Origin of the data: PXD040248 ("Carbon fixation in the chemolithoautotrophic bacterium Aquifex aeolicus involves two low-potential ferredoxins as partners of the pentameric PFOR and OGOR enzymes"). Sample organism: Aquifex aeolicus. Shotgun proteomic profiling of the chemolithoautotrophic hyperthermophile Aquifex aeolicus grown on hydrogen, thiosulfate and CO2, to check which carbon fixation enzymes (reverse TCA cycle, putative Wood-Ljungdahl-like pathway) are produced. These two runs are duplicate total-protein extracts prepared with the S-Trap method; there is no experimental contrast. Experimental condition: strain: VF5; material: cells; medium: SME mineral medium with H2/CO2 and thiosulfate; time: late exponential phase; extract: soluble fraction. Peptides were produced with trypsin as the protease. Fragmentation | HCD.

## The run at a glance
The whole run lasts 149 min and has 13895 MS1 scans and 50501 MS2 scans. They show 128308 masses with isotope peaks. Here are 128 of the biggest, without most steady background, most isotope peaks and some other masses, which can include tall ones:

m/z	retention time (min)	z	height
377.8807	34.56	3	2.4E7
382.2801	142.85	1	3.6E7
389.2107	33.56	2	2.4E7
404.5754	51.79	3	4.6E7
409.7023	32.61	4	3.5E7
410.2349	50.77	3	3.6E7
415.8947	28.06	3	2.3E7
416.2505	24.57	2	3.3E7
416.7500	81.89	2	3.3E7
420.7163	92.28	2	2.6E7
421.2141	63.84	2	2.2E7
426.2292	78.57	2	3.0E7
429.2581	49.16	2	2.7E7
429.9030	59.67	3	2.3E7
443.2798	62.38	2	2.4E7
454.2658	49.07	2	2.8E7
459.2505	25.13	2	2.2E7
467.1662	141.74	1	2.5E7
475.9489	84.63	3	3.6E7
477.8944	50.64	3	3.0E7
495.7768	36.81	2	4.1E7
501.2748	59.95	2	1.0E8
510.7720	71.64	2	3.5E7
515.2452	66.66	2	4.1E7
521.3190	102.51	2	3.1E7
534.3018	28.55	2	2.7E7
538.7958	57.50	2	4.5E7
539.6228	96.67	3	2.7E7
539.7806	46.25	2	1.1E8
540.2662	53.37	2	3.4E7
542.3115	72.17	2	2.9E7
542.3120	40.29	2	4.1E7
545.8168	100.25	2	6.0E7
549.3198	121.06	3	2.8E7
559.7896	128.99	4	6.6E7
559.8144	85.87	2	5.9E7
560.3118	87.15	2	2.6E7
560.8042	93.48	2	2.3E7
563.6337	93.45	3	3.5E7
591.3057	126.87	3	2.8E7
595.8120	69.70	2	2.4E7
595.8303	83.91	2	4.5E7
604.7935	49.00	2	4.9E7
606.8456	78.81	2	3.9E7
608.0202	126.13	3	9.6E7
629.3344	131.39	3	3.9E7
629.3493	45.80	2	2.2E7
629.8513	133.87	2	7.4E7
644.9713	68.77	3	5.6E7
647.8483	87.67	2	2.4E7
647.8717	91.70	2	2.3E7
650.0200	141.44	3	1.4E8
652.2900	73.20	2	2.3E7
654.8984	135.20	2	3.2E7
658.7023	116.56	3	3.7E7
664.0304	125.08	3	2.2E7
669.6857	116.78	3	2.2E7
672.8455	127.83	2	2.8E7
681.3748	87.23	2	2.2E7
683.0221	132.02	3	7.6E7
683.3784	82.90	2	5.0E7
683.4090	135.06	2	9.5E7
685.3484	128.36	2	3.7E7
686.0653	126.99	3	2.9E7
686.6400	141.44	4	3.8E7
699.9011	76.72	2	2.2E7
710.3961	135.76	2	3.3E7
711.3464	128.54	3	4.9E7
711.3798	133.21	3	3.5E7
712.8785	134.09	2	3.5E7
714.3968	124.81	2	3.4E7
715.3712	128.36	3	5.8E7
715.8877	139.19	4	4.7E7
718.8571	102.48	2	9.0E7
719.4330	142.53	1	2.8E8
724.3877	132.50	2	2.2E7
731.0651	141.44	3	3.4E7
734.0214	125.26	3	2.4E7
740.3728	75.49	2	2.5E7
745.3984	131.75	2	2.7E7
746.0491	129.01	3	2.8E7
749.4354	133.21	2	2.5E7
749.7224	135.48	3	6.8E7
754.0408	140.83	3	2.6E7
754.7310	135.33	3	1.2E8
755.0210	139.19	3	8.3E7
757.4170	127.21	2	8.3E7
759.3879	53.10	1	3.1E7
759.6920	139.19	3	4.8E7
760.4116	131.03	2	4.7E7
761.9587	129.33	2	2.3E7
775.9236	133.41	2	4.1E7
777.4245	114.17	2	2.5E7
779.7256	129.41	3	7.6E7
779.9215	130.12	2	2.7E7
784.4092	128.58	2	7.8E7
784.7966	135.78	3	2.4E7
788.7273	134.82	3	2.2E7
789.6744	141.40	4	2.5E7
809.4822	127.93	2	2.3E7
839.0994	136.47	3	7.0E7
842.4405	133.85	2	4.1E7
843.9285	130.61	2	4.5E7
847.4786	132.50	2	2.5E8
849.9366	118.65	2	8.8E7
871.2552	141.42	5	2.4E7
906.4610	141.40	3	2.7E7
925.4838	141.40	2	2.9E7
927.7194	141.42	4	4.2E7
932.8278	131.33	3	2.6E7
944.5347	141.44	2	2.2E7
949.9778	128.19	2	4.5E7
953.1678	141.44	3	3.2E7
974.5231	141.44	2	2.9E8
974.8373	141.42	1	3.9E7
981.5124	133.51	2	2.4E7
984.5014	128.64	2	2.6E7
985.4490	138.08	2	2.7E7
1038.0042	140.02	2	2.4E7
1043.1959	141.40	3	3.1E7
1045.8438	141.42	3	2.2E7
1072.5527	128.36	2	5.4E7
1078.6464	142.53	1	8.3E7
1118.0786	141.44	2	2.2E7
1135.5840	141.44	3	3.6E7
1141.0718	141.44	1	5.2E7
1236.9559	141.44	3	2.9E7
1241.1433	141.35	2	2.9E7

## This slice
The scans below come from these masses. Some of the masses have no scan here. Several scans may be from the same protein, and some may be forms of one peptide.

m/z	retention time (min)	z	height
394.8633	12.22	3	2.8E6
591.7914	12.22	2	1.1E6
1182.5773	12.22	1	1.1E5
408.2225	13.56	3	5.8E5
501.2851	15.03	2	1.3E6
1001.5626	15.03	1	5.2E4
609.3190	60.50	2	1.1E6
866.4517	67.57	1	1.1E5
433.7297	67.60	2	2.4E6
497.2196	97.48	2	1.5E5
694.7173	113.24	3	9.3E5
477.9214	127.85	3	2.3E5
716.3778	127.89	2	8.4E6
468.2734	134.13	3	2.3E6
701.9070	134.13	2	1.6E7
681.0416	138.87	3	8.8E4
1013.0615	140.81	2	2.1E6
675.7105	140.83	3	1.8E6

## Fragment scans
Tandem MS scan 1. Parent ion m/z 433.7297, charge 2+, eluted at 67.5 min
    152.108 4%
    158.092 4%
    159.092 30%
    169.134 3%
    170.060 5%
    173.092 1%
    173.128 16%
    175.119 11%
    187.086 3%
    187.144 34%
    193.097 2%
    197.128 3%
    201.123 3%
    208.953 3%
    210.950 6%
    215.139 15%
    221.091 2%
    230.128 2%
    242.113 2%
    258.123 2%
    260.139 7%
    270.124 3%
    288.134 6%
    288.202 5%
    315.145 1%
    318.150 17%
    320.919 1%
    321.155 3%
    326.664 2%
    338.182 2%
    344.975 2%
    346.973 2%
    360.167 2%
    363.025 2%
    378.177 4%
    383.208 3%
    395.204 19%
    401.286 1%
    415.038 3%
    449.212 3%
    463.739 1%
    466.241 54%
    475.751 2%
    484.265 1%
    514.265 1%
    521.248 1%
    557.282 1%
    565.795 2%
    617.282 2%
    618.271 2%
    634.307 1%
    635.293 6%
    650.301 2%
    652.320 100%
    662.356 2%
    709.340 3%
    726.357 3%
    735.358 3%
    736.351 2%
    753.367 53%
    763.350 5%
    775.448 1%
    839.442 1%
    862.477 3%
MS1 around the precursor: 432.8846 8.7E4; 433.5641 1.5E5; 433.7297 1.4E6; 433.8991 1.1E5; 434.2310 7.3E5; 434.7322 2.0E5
Explained peaks: 175.119 y1 +R, 338.182 y2 +Y, 395.204 y3 +G, 466.241 y4 +A, 652.320 y5 +W, 326.664 y5(2+), 753.367 y6 +T, 215.139 b2 +IT, 158.092 y1-NH3, 321.155 y2-NH3, 378.177 y3-NH3, 449.212 y4-NH3, 635.293 y5-NH3, 318.150 y5-NH3(2+), 735.358 y6-H2O, 197.128 b2-H2O, 383.208 b3-H2O, 187.144 a2, 193.097 int(GY-CO), 221.091 int(GY), 230.128 int(WA-CO), 258.123 int(WA), 260.139 int(TW-CO), 270.124 int(TW-H2O), 288.134 int(TW), 315.145 int(WAG), 159.092 immonium W
Likeliest peptide: ITWAGYR (99%)
Source protein: Inosine-5'-monophosphate dehydrogenase (guaB, O67820)

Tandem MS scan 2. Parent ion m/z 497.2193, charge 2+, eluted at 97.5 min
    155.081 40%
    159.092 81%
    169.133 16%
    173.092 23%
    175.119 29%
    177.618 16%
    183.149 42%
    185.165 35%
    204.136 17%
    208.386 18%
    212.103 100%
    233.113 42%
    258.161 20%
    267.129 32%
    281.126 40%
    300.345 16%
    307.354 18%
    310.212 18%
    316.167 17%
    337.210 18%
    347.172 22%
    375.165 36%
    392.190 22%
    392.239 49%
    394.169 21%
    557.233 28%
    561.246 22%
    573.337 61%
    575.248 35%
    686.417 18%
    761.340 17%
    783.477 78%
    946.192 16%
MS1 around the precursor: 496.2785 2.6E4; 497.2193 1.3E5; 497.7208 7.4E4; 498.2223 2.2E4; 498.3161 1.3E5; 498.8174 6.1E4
Explained peaks: none
Likeliest peptide: unknown

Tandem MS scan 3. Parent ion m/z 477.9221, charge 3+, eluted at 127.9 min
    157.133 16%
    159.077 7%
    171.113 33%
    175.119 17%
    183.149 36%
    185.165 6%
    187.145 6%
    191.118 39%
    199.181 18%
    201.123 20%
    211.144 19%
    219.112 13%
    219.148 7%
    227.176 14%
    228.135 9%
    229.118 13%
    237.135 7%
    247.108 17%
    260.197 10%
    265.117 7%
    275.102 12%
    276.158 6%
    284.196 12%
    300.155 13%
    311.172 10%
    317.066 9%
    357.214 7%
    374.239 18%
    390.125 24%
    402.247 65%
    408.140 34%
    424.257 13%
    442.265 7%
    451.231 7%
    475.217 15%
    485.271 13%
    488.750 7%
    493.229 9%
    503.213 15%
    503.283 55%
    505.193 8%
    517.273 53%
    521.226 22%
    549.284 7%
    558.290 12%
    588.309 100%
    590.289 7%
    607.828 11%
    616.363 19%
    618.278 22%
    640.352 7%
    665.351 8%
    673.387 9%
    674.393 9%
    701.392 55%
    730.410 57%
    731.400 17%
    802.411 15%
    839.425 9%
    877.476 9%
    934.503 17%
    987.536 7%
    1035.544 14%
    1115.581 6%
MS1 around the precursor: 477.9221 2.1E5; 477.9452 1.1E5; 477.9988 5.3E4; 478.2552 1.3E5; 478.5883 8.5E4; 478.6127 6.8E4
Explained peaks: 175.119 y1 +R, 402.247 y4 +GGI, 517.273 y5 +D, 588.309 y6 +A, 701.392 y7 +I, 408.140 b3 +EYD, 521.226 b4 +I, 618.278 b5 +P, 275.102 b2-H2O, 503.213 b4-H2O, 265.117 a2, 493.229 a4, 228.135 int(GGI), 300.155 int(IAD)
Likeliest peptide: EYDIPIIADGGIR (99%)
Source protein: Inosine-5'-monophosphate dehydrogenase (guaB, O67820)
Another precursor seems to contribute: AVILTGFGGIENLK (3+), giving 171.113 b2, 260.197 y2, 284.196 b3, 374.239 y3, 503.283 y4, 616.363 y5, 673.387 y6, 730.410 y7, 877.476 y8, 934.503 y9, 1035.544 y10

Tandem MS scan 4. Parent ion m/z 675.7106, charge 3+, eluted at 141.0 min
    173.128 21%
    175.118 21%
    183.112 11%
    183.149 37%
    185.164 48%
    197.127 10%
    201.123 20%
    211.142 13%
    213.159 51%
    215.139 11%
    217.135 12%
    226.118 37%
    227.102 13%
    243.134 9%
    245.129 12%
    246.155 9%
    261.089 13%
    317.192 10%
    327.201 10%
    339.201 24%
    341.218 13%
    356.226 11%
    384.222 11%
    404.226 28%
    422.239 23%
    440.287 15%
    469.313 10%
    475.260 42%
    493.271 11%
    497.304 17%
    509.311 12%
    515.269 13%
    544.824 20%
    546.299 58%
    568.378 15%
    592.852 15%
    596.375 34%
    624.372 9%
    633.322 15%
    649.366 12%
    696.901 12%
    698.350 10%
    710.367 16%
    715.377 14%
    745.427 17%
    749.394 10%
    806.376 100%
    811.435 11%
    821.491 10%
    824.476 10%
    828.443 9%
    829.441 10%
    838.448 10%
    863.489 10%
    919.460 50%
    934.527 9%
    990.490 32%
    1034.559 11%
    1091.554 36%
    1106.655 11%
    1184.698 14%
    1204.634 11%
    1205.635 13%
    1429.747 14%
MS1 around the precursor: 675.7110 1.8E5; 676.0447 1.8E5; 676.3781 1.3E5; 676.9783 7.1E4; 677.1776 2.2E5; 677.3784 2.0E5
Explained peaks: 175.118 y1 +R, 246.155 y2 +A, 317.192 y3 +A, 404.226 y4 +S, 475.260 y5 +A, 546.299 y6 +A, 806.376 y8 +ME, 919.460 y9 +I, 990.490 y10 +A, 1091.554 y11 +T, 1204.634 y12 +L, 1429.747 y14 +PQ, 715.377 y14(2+), 213.159 b2 +IV, 341.218 b4 +AG, 440.287 b5 +V, 497.304 b6 +G, 596.375 b7 +V, 821.491 b9 +PQ, 1106.655 b12 +LTA, 185.164 a2, 469.313 a6, 568.378 a7, 197.127 int(VP), 215.139 int(LT), 217.135 int(IM-CO), 226.118 int(PQ), 245.129 int(IM), 261.089 int(ME), 327.201 int(VAGV), 339.201 int(PQL), 624.372 int(PQLTAI), 1205.635 y12 iso1
Likeliest peptide: IVAGVGVPQLTAIMEAASAAR (99%)
Source protein: Inosine-5'-monophosphate dehydrogenase (guaB, O67820)

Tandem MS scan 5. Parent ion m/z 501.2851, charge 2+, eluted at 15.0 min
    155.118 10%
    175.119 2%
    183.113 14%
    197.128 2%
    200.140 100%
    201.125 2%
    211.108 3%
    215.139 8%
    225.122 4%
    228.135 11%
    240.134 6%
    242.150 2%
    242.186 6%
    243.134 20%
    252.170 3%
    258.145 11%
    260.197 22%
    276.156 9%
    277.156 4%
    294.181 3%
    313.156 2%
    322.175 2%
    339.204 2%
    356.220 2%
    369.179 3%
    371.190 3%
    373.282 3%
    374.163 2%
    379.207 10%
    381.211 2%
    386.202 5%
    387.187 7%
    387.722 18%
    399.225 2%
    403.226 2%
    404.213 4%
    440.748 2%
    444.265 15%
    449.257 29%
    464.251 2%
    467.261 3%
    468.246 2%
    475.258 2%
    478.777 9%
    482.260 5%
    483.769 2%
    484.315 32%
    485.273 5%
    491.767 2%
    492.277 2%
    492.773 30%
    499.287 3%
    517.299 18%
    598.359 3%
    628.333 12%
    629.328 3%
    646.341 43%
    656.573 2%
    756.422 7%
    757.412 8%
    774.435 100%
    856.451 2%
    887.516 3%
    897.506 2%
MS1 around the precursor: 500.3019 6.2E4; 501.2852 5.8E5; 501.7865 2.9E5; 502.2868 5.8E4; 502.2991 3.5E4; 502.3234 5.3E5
Explained peaks: 276.156 y2 +EK, 404.213 y3 +Q, 517.299 y4 +L, 646.341 y5 +E, 774.435 y6 +K, 387.722 y6(2+), 887.516 y7 +I, 444.265 y7(2+), 228.135 b2 +NI, 485.273 b4 +KE, 598.359 b5 +L, 258.145 y2-H2O, 386.202 y3-H2O, 387.187 y3-NH3, 499.287 y4-H2O, 628.333 y5-H2O, 756.422 y6-H2O, 757.412 y6-NH3, 379.207 y6-NH3(2+), 211.108 b2-NH3, 339.204 b3-NH3, 467.261 b4-H2O, 468.246 b4-NH3, 200.140 a2, 492.277 parent-H2O(2+), 492.773 parent-NH3(2+), 215.139 int(EL-CO), 225.122 int(EL-H2O), 242.150 int(LQ), 242.186 int(IK), 243.134 int(EL), 371.190 int(ELQ), 484.315 int(IKEL)
Likeliest peptide: NIKELQEK (99%)
Source protein: Inosine-5'-monophosphate dehydrogenase (guaB, O67820)

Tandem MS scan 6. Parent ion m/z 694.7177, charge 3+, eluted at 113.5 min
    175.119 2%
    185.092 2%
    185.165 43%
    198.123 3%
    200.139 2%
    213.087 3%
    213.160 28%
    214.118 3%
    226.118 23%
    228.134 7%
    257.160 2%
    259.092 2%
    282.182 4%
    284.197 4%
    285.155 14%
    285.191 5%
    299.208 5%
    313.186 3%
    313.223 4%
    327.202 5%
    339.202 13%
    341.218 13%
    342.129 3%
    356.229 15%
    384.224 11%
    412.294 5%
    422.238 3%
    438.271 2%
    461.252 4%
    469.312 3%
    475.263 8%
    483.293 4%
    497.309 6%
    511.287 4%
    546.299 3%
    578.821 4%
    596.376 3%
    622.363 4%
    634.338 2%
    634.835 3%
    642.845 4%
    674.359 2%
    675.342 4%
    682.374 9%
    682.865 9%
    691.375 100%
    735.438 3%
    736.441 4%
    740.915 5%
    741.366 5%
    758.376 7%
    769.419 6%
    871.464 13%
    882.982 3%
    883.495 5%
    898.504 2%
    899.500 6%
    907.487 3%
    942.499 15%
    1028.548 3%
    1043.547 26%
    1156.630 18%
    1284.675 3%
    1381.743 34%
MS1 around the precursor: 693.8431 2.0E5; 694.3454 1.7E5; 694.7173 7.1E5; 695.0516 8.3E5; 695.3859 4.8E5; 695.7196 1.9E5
Explained peaks: none
Likeliest peptide: unknown

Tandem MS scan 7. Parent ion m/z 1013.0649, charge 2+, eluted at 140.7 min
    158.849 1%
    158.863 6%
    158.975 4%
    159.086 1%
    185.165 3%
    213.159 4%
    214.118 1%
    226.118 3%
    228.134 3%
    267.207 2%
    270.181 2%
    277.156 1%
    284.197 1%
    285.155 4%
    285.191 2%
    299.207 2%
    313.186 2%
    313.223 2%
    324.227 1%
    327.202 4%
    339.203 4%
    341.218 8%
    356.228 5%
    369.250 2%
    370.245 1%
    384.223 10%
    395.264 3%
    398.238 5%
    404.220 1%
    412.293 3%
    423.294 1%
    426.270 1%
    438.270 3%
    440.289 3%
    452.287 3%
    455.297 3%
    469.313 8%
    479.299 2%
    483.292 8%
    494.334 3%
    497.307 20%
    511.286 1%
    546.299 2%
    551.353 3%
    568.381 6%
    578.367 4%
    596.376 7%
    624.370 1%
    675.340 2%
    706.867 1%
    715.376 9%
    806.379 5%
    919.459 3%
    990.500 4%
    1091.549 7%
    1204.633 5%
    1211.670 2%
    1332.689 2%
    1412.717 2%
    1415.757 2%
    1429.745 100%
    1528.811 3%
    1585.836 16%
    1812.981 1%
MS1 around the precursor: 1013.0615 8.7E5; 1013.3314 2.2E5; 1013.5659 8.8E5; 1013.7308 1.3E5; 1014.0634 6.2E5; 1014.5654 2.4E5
Same neutral mass as scan 4, in a different charge state and at about the same time. Recurring here: scan 4's y6, y8, y9, y10, y11, y12, y14 and y14(2+).
Explained peaks: 404.220 y4, 546.299 y6 +AA, 675.340 y7 +E, 806.379 y8 +M, 919.459 y9 +I, 990.500 y10 +A, 1091.549 y11 +T, 1204.633 y12 +L, 1332.689 y13 +Q, 1429.745 y14 +P, 715.376 y14(2+), 1528.811 y15 +V, 1585.836 y16 +G, 213.159 b2 +IV, 284.197 b3 +A, 341.218 b4 +G, 440.289 b5 +V, 497.307 b6 +G, 596.376 b7 +V, 1412.717 y14-NH3, 706.867 y14-NH3(2+), 479.299 b6-H2O, 578.367 b7-H2O, 185.165 a2, 313.223 a4, 412.293 a5, 469.313 a6, 568.381 a7, 214.118 int(GVG), 226.118 int(PQ), 228.134 int(VAG), 285.155 int(AGVG), 313.186 int(GVGV), 327.202 int(VAGV), 339.203 int(PQL), 438.270 int(VPQL), 511.286 int(PQLTA), 624.370 int(PQLTAI)
Likeliest peptide: IVAGVGVPQLTAIMEAASAAR (99%)
Source protein: Inosine-5'-monophosphate dehydrogenase (guaB, O67820)

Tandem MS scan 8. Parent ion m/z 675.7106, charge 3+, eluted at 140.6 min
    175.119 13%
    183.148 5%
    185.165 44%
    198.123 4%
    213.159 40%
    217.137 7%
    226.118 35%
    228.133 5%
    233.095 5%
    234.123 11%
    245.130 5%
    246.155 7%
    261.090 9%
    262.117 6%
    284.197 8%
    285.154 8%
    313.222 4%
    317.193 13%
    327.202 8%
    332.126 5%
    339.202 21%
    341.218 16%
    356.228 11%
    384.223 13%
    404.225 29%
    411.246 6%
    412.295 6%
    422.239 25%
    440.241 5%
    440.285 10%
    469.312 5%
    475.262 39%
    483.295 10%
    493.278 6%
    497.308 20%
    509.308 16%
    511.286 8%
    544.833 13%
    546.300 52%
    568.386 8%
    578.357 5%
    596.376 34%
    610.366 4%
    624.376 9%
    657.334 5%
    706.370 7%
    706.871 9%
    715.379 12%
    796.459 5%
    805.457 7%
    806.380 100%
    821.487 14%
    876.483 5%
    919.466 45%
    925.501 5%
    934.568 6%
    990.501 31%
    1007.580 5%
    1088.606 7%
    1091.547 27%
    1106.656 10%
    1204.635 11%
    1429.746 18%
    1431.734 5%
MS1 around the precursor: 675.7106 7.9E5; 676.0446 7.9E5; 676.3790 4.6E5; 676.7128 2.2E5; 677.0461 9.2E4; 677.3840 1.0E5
Same precursor as scan 4 and at about the same time. Shared peaks include that scan's y6, y8, y9, y10, y11, y12, y14 and y14(2+).
Explained peaks: 175.119 y1 +R, 246.155 y2 +A, 317.193 y3 +A, 404.225 y4 +S, 475.262 y5 +A, 546.300 y6 +A, 806.380 y8 +ME, 919.466 y9 +I, 990.501 y10 +A, 1091.547 y11 +T, 1204.635 y12 +L, 1429.746 y14 +PQ, 715.379 y14(2+), 213.159 b2 +IV, 284.197 b3 +A, 341.218 b4 +G, 440.285 b5 +V, 497.308 b6 +G, 596.376 b7 +V, 821.487 b9 +PQ, 934.568 b10 +L, 1106.656 b12 +TA, 657.334 y7-H2O, 706.370 y14-H2O(2+), 185.165 a2, 313.222 a4, 412.295 a5, 469.312 a6, 198.123 int(PQ-CO), 217.137 int(IM-CO), 226.118 int(PQ), 228.133 int(VAG), 233.095 int(ME-CO), 245.130 int(IM), 261.090 int(ME), 285.154 int(AGVG), 327.202 int(VAGV), 332.126 int(MEA), 339.202 int(PQL), 511.286 int(PQLTA), 706.871 y14-H2O(2+) iso1
Likeliest peptide: IVAGVGVPQLTAIMEAASAAR (99%)
Source protein: Inosine-5'-monophosphate dehydrogenase (guaB, O67820)

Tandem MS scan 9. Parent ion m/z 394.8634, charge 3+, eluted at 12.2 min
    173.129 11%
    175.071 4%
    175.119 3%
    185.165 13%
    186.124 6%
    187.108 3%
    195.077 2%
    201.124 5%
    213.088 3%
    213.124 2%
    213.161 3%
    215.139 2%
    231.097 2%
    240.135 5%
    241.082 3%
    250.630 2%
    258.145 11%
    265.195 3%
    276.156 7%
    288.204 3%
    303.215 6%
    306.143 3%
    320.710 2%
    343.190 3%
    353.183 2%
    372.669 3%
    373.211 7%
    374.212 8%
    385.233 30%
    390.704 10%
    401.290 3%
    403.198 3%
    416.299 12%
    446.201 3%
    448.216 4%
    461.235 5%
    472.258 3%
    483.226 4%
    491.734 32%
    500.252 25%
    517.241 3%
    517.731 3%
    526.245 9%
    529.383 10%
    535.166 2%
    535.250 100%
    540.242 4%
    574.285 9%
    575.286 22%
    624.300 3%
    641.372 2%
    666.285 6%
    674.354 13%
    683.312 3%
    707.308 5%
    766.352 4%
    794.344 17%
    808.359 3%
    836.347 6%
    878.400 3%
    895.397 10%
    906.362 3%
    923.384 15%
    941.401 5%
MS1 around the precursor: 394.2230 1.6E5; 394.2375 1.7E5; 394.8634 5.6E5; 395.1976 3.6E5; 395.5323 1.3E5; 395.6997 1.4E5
Explained peaks: 276.156 y2 +EK, 461.235 y4 +GQ, 624.300 y5 +Y, 390.704 y6(2+) +R, 448.216 y7(2+) +D, 491.734 y8(2+) +S, 535.250 y9(2+) +S, 201.124 b2 +LS, 258.145 y2-H2O, 878.400 y7-NH3, 526.245 y9-H2O(2+), 173.129 a2, 446.201 int(SSDR)
Likeliest peptide: LSSDRYGQEK (99%)
Source protein: Inosine-5'-monophosphate dehydrogenase (guaB, O67820)

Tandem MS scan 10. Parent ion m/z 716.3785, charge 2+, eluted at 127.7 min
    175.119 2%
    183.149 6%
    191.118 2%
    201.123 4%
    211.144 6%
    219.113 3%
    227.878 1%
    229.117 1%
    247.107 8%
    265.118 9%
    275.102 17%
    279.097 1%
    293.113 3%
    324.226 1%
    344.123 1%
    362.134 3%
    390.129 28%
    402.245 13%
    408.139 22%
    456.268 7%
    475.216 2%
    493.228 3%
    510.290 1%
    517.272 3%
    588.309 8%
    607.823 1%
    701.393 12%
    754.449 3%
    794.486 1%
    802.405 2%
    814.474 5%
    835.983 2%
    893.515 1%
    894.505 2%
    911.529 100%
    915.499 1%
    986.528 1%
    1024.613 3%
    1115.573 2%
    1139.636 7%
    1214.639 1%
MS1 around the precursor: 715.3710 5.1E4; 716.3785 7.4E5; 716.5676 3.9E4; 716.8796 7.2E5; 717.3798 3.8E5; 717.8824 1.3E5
Same neutral mass as scan 3, in a different charge state and at about the same time. Shared peaks include scan 3's b3, y1, y4, y5, y6 and y7.
Explained peaks: 175.119 y1 +R, 402.245 y4 +GGI, 517.272 y5 +D, 588.309 y6 +A, 701.393 y7 +I, 814.474 y8 +I, 911.529 y9 +P, 456.268 y9(2+), 1024.613 y10 +I, 1139.636 y11 +D, 293.113 b2 +EY, 408.139 b3 +D, 893.515 y9-H2O, 894.505 y9-NH3, 275.102 b2-H2O, 390.129 b3-H2O, 265.118 a2, 183.149 int(IP-CO), 201.123 int(DI-CO), 211.144 int(IP), 229.117 int(DI), 279.097 int(YD), 324.226 int(IPI), 510.290 int(PIIAD)
Likeliest peptide: EYDIPIIADGGIR (99%)
Source protein: Inosine-5'-monophosphate dehydrogenase (guaB, O67820)

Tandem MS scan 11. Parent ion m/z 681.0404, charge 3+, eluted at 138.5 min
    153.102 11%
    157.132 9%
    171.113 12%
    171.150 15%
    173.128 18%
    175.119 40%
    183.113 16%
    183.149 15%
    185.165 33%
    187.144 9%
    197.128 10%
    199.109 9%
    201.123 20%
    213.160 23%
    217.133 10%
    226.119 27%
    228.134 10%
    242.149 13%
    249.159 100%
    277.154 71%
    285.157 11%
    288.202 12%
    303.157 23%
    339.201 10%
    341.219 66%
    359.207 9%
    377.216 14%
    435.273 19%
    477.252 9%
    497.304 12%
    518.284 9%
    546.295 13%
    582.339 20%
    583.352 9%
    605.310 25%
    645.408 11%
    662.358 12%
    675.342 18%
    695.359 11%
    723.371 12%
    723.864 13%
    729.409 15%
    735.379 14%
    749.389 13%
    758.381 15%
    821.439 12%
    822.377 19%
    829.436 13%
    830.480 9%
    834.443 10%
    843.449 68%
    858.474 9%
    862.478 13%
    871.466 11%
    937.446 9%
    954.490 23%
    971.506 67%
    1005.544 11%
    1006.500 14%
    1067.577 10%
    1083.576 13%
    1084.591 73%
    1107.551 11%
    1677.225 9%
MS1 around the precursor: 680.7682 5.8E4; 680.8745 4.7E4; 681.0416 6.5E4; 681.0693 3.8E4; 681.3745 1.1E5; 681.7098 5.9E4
Against scan 7, this peptide measures about 15.98 Da heavier. Recurring here: scan 7's b2, b4, b6, y6 and y7. Shifted by that mass, divided by the ion's charge: scan 7's y8 to 822.377, y10 to 1006.500, y11 to 1107.551, y14(2+) to 723.371.
Explained peaks: 175.119 y1 +R, 546.295 y6, 675.342 y7 +E, 822.377 y8 +M[Oxidation], 1006.500 y10 +AI, 1107.551 y11 +T, 723.371 y14(2+) +PQL, 213.160 b2 +IV, 341.219 b4 +AG, 497.304 b6 +VG, 758.381 y8-CH4SO, 871.466 y9-CH4SO, 185.165 a2, 228.134 int(VAG), 285.157 int(AGVG), 339.201 int(PQL)
Likeliest peptide: IVAGVGVPQLTAIM[Oxidation]EAASAAR (99%)
Source protein: Inosine-5'-monophosphate dehydrogenase (guaB, O67820)
Another precursor seems to contribute: LYIQNFFFIR (2+), giving 277.154 b2, 288.202 y2, 435.273 y3, 582.339 y4, 729.409 y5, 843.449 y6, 971.506 y7, 1084.591 y8

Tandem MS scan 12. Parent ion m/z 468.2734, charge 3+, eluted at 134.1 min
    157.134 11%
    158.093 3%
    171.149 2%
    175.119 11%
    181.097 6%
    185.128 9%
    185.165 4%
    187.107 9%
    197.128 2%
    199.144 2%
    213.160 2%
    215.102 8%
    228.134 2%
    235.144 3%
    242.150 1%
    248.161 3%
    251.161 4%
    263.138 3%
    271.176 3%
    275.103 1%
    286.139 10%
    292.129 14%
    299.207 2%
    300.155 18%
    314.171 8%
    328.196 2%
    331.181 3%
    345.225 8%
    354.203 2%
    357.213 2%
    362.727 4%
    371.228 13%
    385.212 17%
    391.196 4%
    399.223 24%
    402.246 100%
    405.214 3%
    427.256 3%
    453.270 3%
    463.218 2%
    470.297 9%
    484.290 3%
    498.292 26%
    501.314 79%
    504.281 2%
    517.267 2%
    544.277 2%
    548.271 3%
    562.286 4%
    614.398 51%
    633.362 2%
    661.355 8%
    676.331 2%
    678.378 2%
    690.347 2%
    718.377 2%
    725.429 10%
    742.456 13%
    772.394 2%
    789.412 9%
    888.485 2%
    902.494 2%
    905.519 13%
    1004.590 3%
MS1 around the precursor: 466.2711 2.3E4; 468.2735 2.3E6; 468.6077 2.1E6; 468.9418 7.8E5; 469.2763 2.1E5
Explained peaks: 175.119 y1 +R, 345.225 y3 +GL, 402.246 y4 +G, 501.314 y5 +V, 251.161 y5(2+), 614.398 y6 +L, 742.456 y7 +Q, 905.519 y8 +Y, 1004.590 y9 +V, 185.128 b2 +LA, 300.155 b3 +D, 399.223 b4 +V, 498.292 b5 +V, 661.355 b6 +Y, 789.412 b7 +Q, 902.494 b8 +L, 158.093 y1-NH3, 271.176 y2-NH3, 328.196 y3-NH3, 484.290 y5-NH3, 725.429 y7-NH3, 888.485 y8-NH3, 772.394 b7-NH3, 157.134 a2, 371.228 a4, 470.297 a5, 633.362 a6, 171.149 int(VV-CO), 185.165 int(LV-CO), 187.107 int(DV-CO), 199.144 int(VV), 213.160 int(LV), 215.102 int(DV), 228.134 int(GGL), 235.144 int(VY-CO), 242.150 int(QL), 263.138 int(VY), 286.139 int(ADV), 292.129 int(YQ), 314.171 int(DVV), 391.196 int(VYQ), 405.214 int(YQL), 504.281 int(VYQL)
Likeliest peptide: LADVVYQLVGGLR (99%)
Source protein: Inosine-5'-monophosphate dehydrogenase (guaB, O67820)

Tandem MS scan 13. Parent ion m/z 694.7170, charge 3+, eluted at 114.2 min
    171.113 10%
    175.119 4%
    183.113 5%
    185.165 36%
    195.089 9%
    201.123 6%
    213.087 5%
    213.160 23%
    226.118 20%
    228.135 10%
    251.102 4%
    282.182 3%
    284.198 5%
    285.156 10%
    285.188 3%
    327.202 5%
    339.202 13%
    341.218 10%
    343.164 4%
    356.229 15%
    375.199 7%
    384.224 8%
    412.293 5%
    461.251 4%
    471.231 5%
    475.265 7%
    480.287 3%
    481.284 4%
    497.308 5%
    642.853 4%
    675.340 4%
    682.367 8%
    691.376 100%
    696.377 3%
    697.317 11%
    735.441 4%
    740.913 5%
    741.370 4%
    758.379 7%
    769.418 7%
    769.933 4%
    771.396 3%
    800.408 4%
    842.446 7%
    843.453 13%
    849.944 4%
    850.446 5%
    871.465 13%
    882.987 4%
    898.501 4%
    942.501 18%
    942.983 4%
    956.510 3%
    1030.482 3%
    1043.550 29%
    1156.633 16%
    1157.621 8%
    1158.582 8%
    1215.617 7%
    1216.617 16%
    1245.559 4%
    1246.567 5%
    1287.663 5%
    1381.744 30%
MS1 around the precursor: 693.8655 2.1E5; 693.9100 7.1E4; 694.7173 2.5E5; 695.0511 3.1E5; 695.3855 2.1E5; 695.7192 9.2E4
Explained peaks: 175.119 y1 +R, 475.265 y5, 675.340 y7 +EA, 871.465 y17(2+), 213.160 b2 +IV, 284.198 b3 +A, 341.218 b4 +G, 497.308 b6 +VG, 185.165 a2
Likeliest peptide: IVAGVGVPQLTAIM[Carbamidomethyl]EAASAAR (30%) / none of these (70%)
Source protein: Inosine-5'-monophosphate dehydrogenase (guaB, O67820), if the peptide is right

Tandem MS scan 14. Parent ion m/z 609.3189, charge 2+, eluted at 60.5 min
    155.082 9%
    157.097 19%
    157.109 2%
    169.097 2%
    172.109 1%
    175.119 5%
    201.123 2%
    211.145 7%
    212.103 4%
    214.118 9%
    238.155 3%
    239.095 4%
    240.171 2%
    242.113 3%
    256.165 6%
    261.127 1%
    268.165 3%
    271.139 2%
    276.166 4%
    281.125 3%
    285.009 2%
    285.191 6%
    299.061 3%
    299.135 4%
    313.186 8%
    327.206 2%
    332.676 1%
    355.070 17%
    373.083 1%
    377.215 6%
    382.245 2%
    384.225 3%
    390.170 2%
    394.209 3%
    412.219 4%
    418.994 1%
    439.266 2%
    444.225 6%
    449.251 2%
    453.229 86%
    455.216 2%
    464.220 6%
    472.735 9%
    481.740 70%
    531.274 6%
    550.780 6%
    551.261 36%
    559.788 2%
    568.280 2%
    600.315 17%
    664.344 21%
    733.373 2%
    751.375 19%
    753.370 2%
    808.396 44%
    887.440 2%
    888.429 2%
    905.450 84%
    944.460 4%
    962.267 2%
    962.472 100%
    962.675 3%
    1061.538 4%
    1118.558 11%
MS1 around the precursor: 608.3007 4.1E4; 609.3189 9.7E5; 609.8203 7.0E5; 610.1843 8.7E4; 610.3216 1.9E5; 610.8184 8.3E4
Explained peaks: 175.119 y1 +R, 276.166 y2 +T, 377.215 y3 +T, 551.261 y4 +C[Propionamide], 664.344 y5 +I, 751.375 y6 +S, 808.396 y7 +G, 905.450 y8 +P, 453.229 y8(2+), 962.472 y9 +G, 481.740 y9(2+), 1061.538 y10 +V, 531.274 y10(2+), 1118.558 y11 +G, 559.788 y11(2+), 157.097 b2 +VG, 256.165 b3 +V, 313.186 b4 +G, 157.109 y1-H2O, 887.440 y8-H2O, 888.429 y8-NH3, 444.225 y8-H2O(2+), 944.460 y9-H2O, 472.735 y9-H2O(2+), 550.780 y11-H2O(2+), 238.155 b3-H2O, 449.251 b6-H2O, 285.191 a4, 600.315 parent-H2O(2+), 155.082 int(GP), 201.123 int(SI), 212.103 int(GPG), 214.118 int(GVG), 242.113 int(PGS), 299.135 int(GPGS)
Likeliest peptide: VGVGPGSIC[Propionamide]TTR (75%) / none of these (25%)
Source protein: Inosine-5'-monophosphate dehydrogenase (guaB, O67820), if the peptide is right

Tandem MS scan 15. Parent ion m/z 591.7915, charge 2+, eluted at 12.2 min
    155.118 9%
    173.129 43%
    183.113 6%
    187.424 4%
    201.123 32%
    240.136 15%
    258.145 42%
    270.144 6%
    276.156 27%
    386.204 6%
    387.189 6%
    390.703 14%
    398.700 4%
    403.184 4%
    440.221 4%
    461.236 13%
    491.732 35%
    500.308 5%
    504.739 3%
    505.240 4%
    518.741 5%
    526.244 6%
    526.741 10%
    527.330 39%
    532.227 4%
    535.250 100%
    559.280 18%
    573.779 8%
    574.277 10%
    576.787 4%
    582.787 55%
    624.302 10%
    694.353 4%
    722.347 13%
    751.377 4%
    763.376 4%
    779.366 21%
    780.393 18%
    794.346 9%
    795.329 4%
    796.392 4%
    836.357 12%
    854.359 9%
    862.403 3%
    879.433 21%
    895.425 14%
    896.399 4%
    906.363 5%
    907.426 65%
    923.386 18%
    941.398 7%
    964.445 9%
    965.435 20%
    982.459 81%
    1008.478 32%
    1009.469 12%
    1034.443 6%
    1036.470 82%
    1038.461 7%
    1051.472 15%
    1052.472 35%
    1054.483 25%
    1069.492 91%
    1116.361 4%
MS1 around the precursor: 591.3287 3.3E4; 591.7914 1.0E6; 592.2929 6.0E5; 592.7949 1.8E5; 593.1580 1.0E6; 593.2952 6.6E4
The same neutral mass as scan 9, in a different charge state and at about the same time. Shared peaks include scan 9's b2, y2, y4, y5, y6(2+), y8(2+) and y9(2+).
Explained peaks: 276.156 y2 +EK, 461.236 y4 +GQ, 624.302 y5 +Y, 780.393 y6 +R, 390.703 y6(2+), 895.425 y7 +D, 982.459 y8 +S, 491.732 y8(2+), 1069.492 y9 +S, 535.250 y9(2+), 201.123 b2 +LS, 403.184 b4 +SD, 559.280 b5 +R, 722.347 b6 +Y, 779.366 b7 +G, 907.426 b8 +Q, 1036.470 b9 +E, 518.741 b9(2+), 258.145 y2-H2O, 386.204 y3-H2O, 387.189 y3-NH3, 763.376 y6-NH3, 964.445 y8-H2O, 965.435 y8-NH3, 1051.472 y9-H2O, 1052.472 y9-NH3, 526.244 y9-H2O(2+), 526.741 y9-NH3(2+), 183.113 b2-H2O, 270.144 b3-H2O, 173.129 a2, 694.353 a6, 751.377 a7, 879.433 a8, 1008.478 a9, 582.787 parent-H2O(2+)
Likeliest peptide: LSSDRYGQEK (99%)
Source protein: Inosine-5'-monophosphate dehydrogenase (guaB, O67820)

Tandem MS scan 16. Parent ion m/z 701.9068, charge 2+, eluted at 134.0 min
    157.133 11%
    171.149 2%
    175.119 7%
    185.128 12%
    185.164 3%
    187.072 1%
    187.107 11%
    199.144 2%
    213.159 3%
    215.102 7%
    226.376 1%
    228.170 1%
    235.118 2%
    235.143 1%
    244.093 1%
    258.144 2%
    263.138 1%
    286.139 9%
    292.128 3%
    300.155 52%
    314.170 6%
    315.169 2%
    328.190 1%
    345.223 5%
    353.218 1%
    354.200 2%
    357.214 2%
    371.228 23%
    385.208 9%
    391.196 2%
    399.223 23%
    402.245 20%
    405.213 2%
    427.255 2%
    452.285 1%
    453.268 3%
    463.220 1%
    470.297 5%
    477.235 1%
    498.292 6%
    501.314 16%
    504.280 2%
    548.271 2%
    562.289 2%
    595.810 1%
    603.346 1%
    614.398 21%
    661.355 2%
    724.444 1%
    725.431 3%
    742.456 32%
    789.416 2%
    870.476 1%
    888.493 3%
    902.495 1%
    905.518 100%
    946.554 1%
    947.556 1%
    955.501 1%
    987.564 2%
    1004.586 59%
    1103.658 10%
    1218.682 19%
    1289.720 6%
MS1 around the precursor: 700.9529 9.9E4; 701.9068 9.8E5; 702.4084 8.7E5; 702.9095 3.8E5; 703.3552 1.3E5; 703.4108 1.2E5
The same neutral mass as scan 12, in a different charge state and at about the same time. Recurring here: scan 12's y1, y3, y4, y5, y6, y7, y8 and y9.
Explained peaks: 175.119 y1 +R, 345.223 y3 +GL, 402.245 y4 +G, 501.314 y5 +V, 614.398 y6 +L, 742.456 y7 +Q, 905.518 y8 +Y, 1004.586 y9 +V, 1103.658 y10 +V, 1218.682 y11 +D, 1289.720 y12 +A, 185.128 b2 +LA, 300.155 b3 +D, 399.223 b4 +V, 498.292 b5 +V, 661.355 b6 +Y, 789.416 b7 +Q, 902.495 b8 +L, 725.431 y7-NH3, 888.493 y8-NH3, 987.564 y9-NH3, 157.133 a2, 371.228 a4, 470.297 a5, 171.149 int(VV-CO), 185.164 int(LV-CO), 187.072 int(AD), 187.107 int(DV-CO), 199.144 int(VV), 213.159 int(LV), 215.102 int(DV), 235.143 int(VY-CO), 263.138 int(VY), 286.139 int(ADV), 292.128 int(YQ), 314.170 int(DVV), 385.208 int(ADVV), 391.196 int(VYQ), 405.213 int(YQL), 477.235 int(DVVY), 504.280 int(VYQL)
Likeliest peptide: LADVVYQLVGGLR (99%)
Source protein: Inosine-5'-monophosphate dehydrogenase (guaB, O67820)

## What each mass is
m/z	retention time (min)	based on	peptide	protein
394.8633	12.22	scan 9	LSSDRYGQEK	guaB
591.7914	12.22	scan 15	LSSDRYGQEK	guaB
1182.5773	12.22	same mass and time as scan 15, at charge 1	LSSDRYGQEK	guaB
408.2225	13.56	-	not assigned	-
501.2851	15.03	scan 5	NIKELQEK	guaB
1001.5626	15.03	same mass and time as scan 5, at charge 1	NIKELQEK	guaB
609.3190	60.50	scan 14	VGVGPGSIC[Propionamide]TTR (uncertain)	guaB, if the peptide is right
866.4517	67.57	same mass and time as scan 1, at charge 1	ITWAGYR	guaB
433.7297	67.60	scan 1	ITWAGYR	guaB
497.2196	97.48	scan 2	not assigned	-
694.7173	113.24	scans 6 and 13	IVAGVGVPQLTAIM[Carbamidomethyl]EAASAAR (only a guess)	guaB, if the peptide is right
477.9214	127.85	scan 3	EYDIPIIADGGIR	guaB
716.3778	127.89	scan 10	EYDIPIIADGGIR	guaB
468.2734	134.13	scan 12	LADVVYQLVGGLR	guaB
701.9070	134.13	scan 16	LADVVYQLVGGLR	guaB
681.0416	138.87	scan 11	IVAGVGVPQLTAIM[Oxidation]EAASAAR	guaB
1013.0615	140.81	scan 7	IVAGVGVPQLTAIMEAASAAR	guaB
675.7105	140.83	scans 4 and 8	IVAGVGVPQLTAIMEAASAAR	guaB

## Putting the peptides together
- Scans 1, 3, 4, 5, 7, 8, 9, 10, 11, 12, 15 and 16: 6 peptides of Inosine-5'-monophosphate dehydrogenase (guaB, O67820). These scans cover residues 313-346, 402-411, 430-442, 452-459 and 465-471 of its 490 residues. Scans 13 and 14 may belong here too.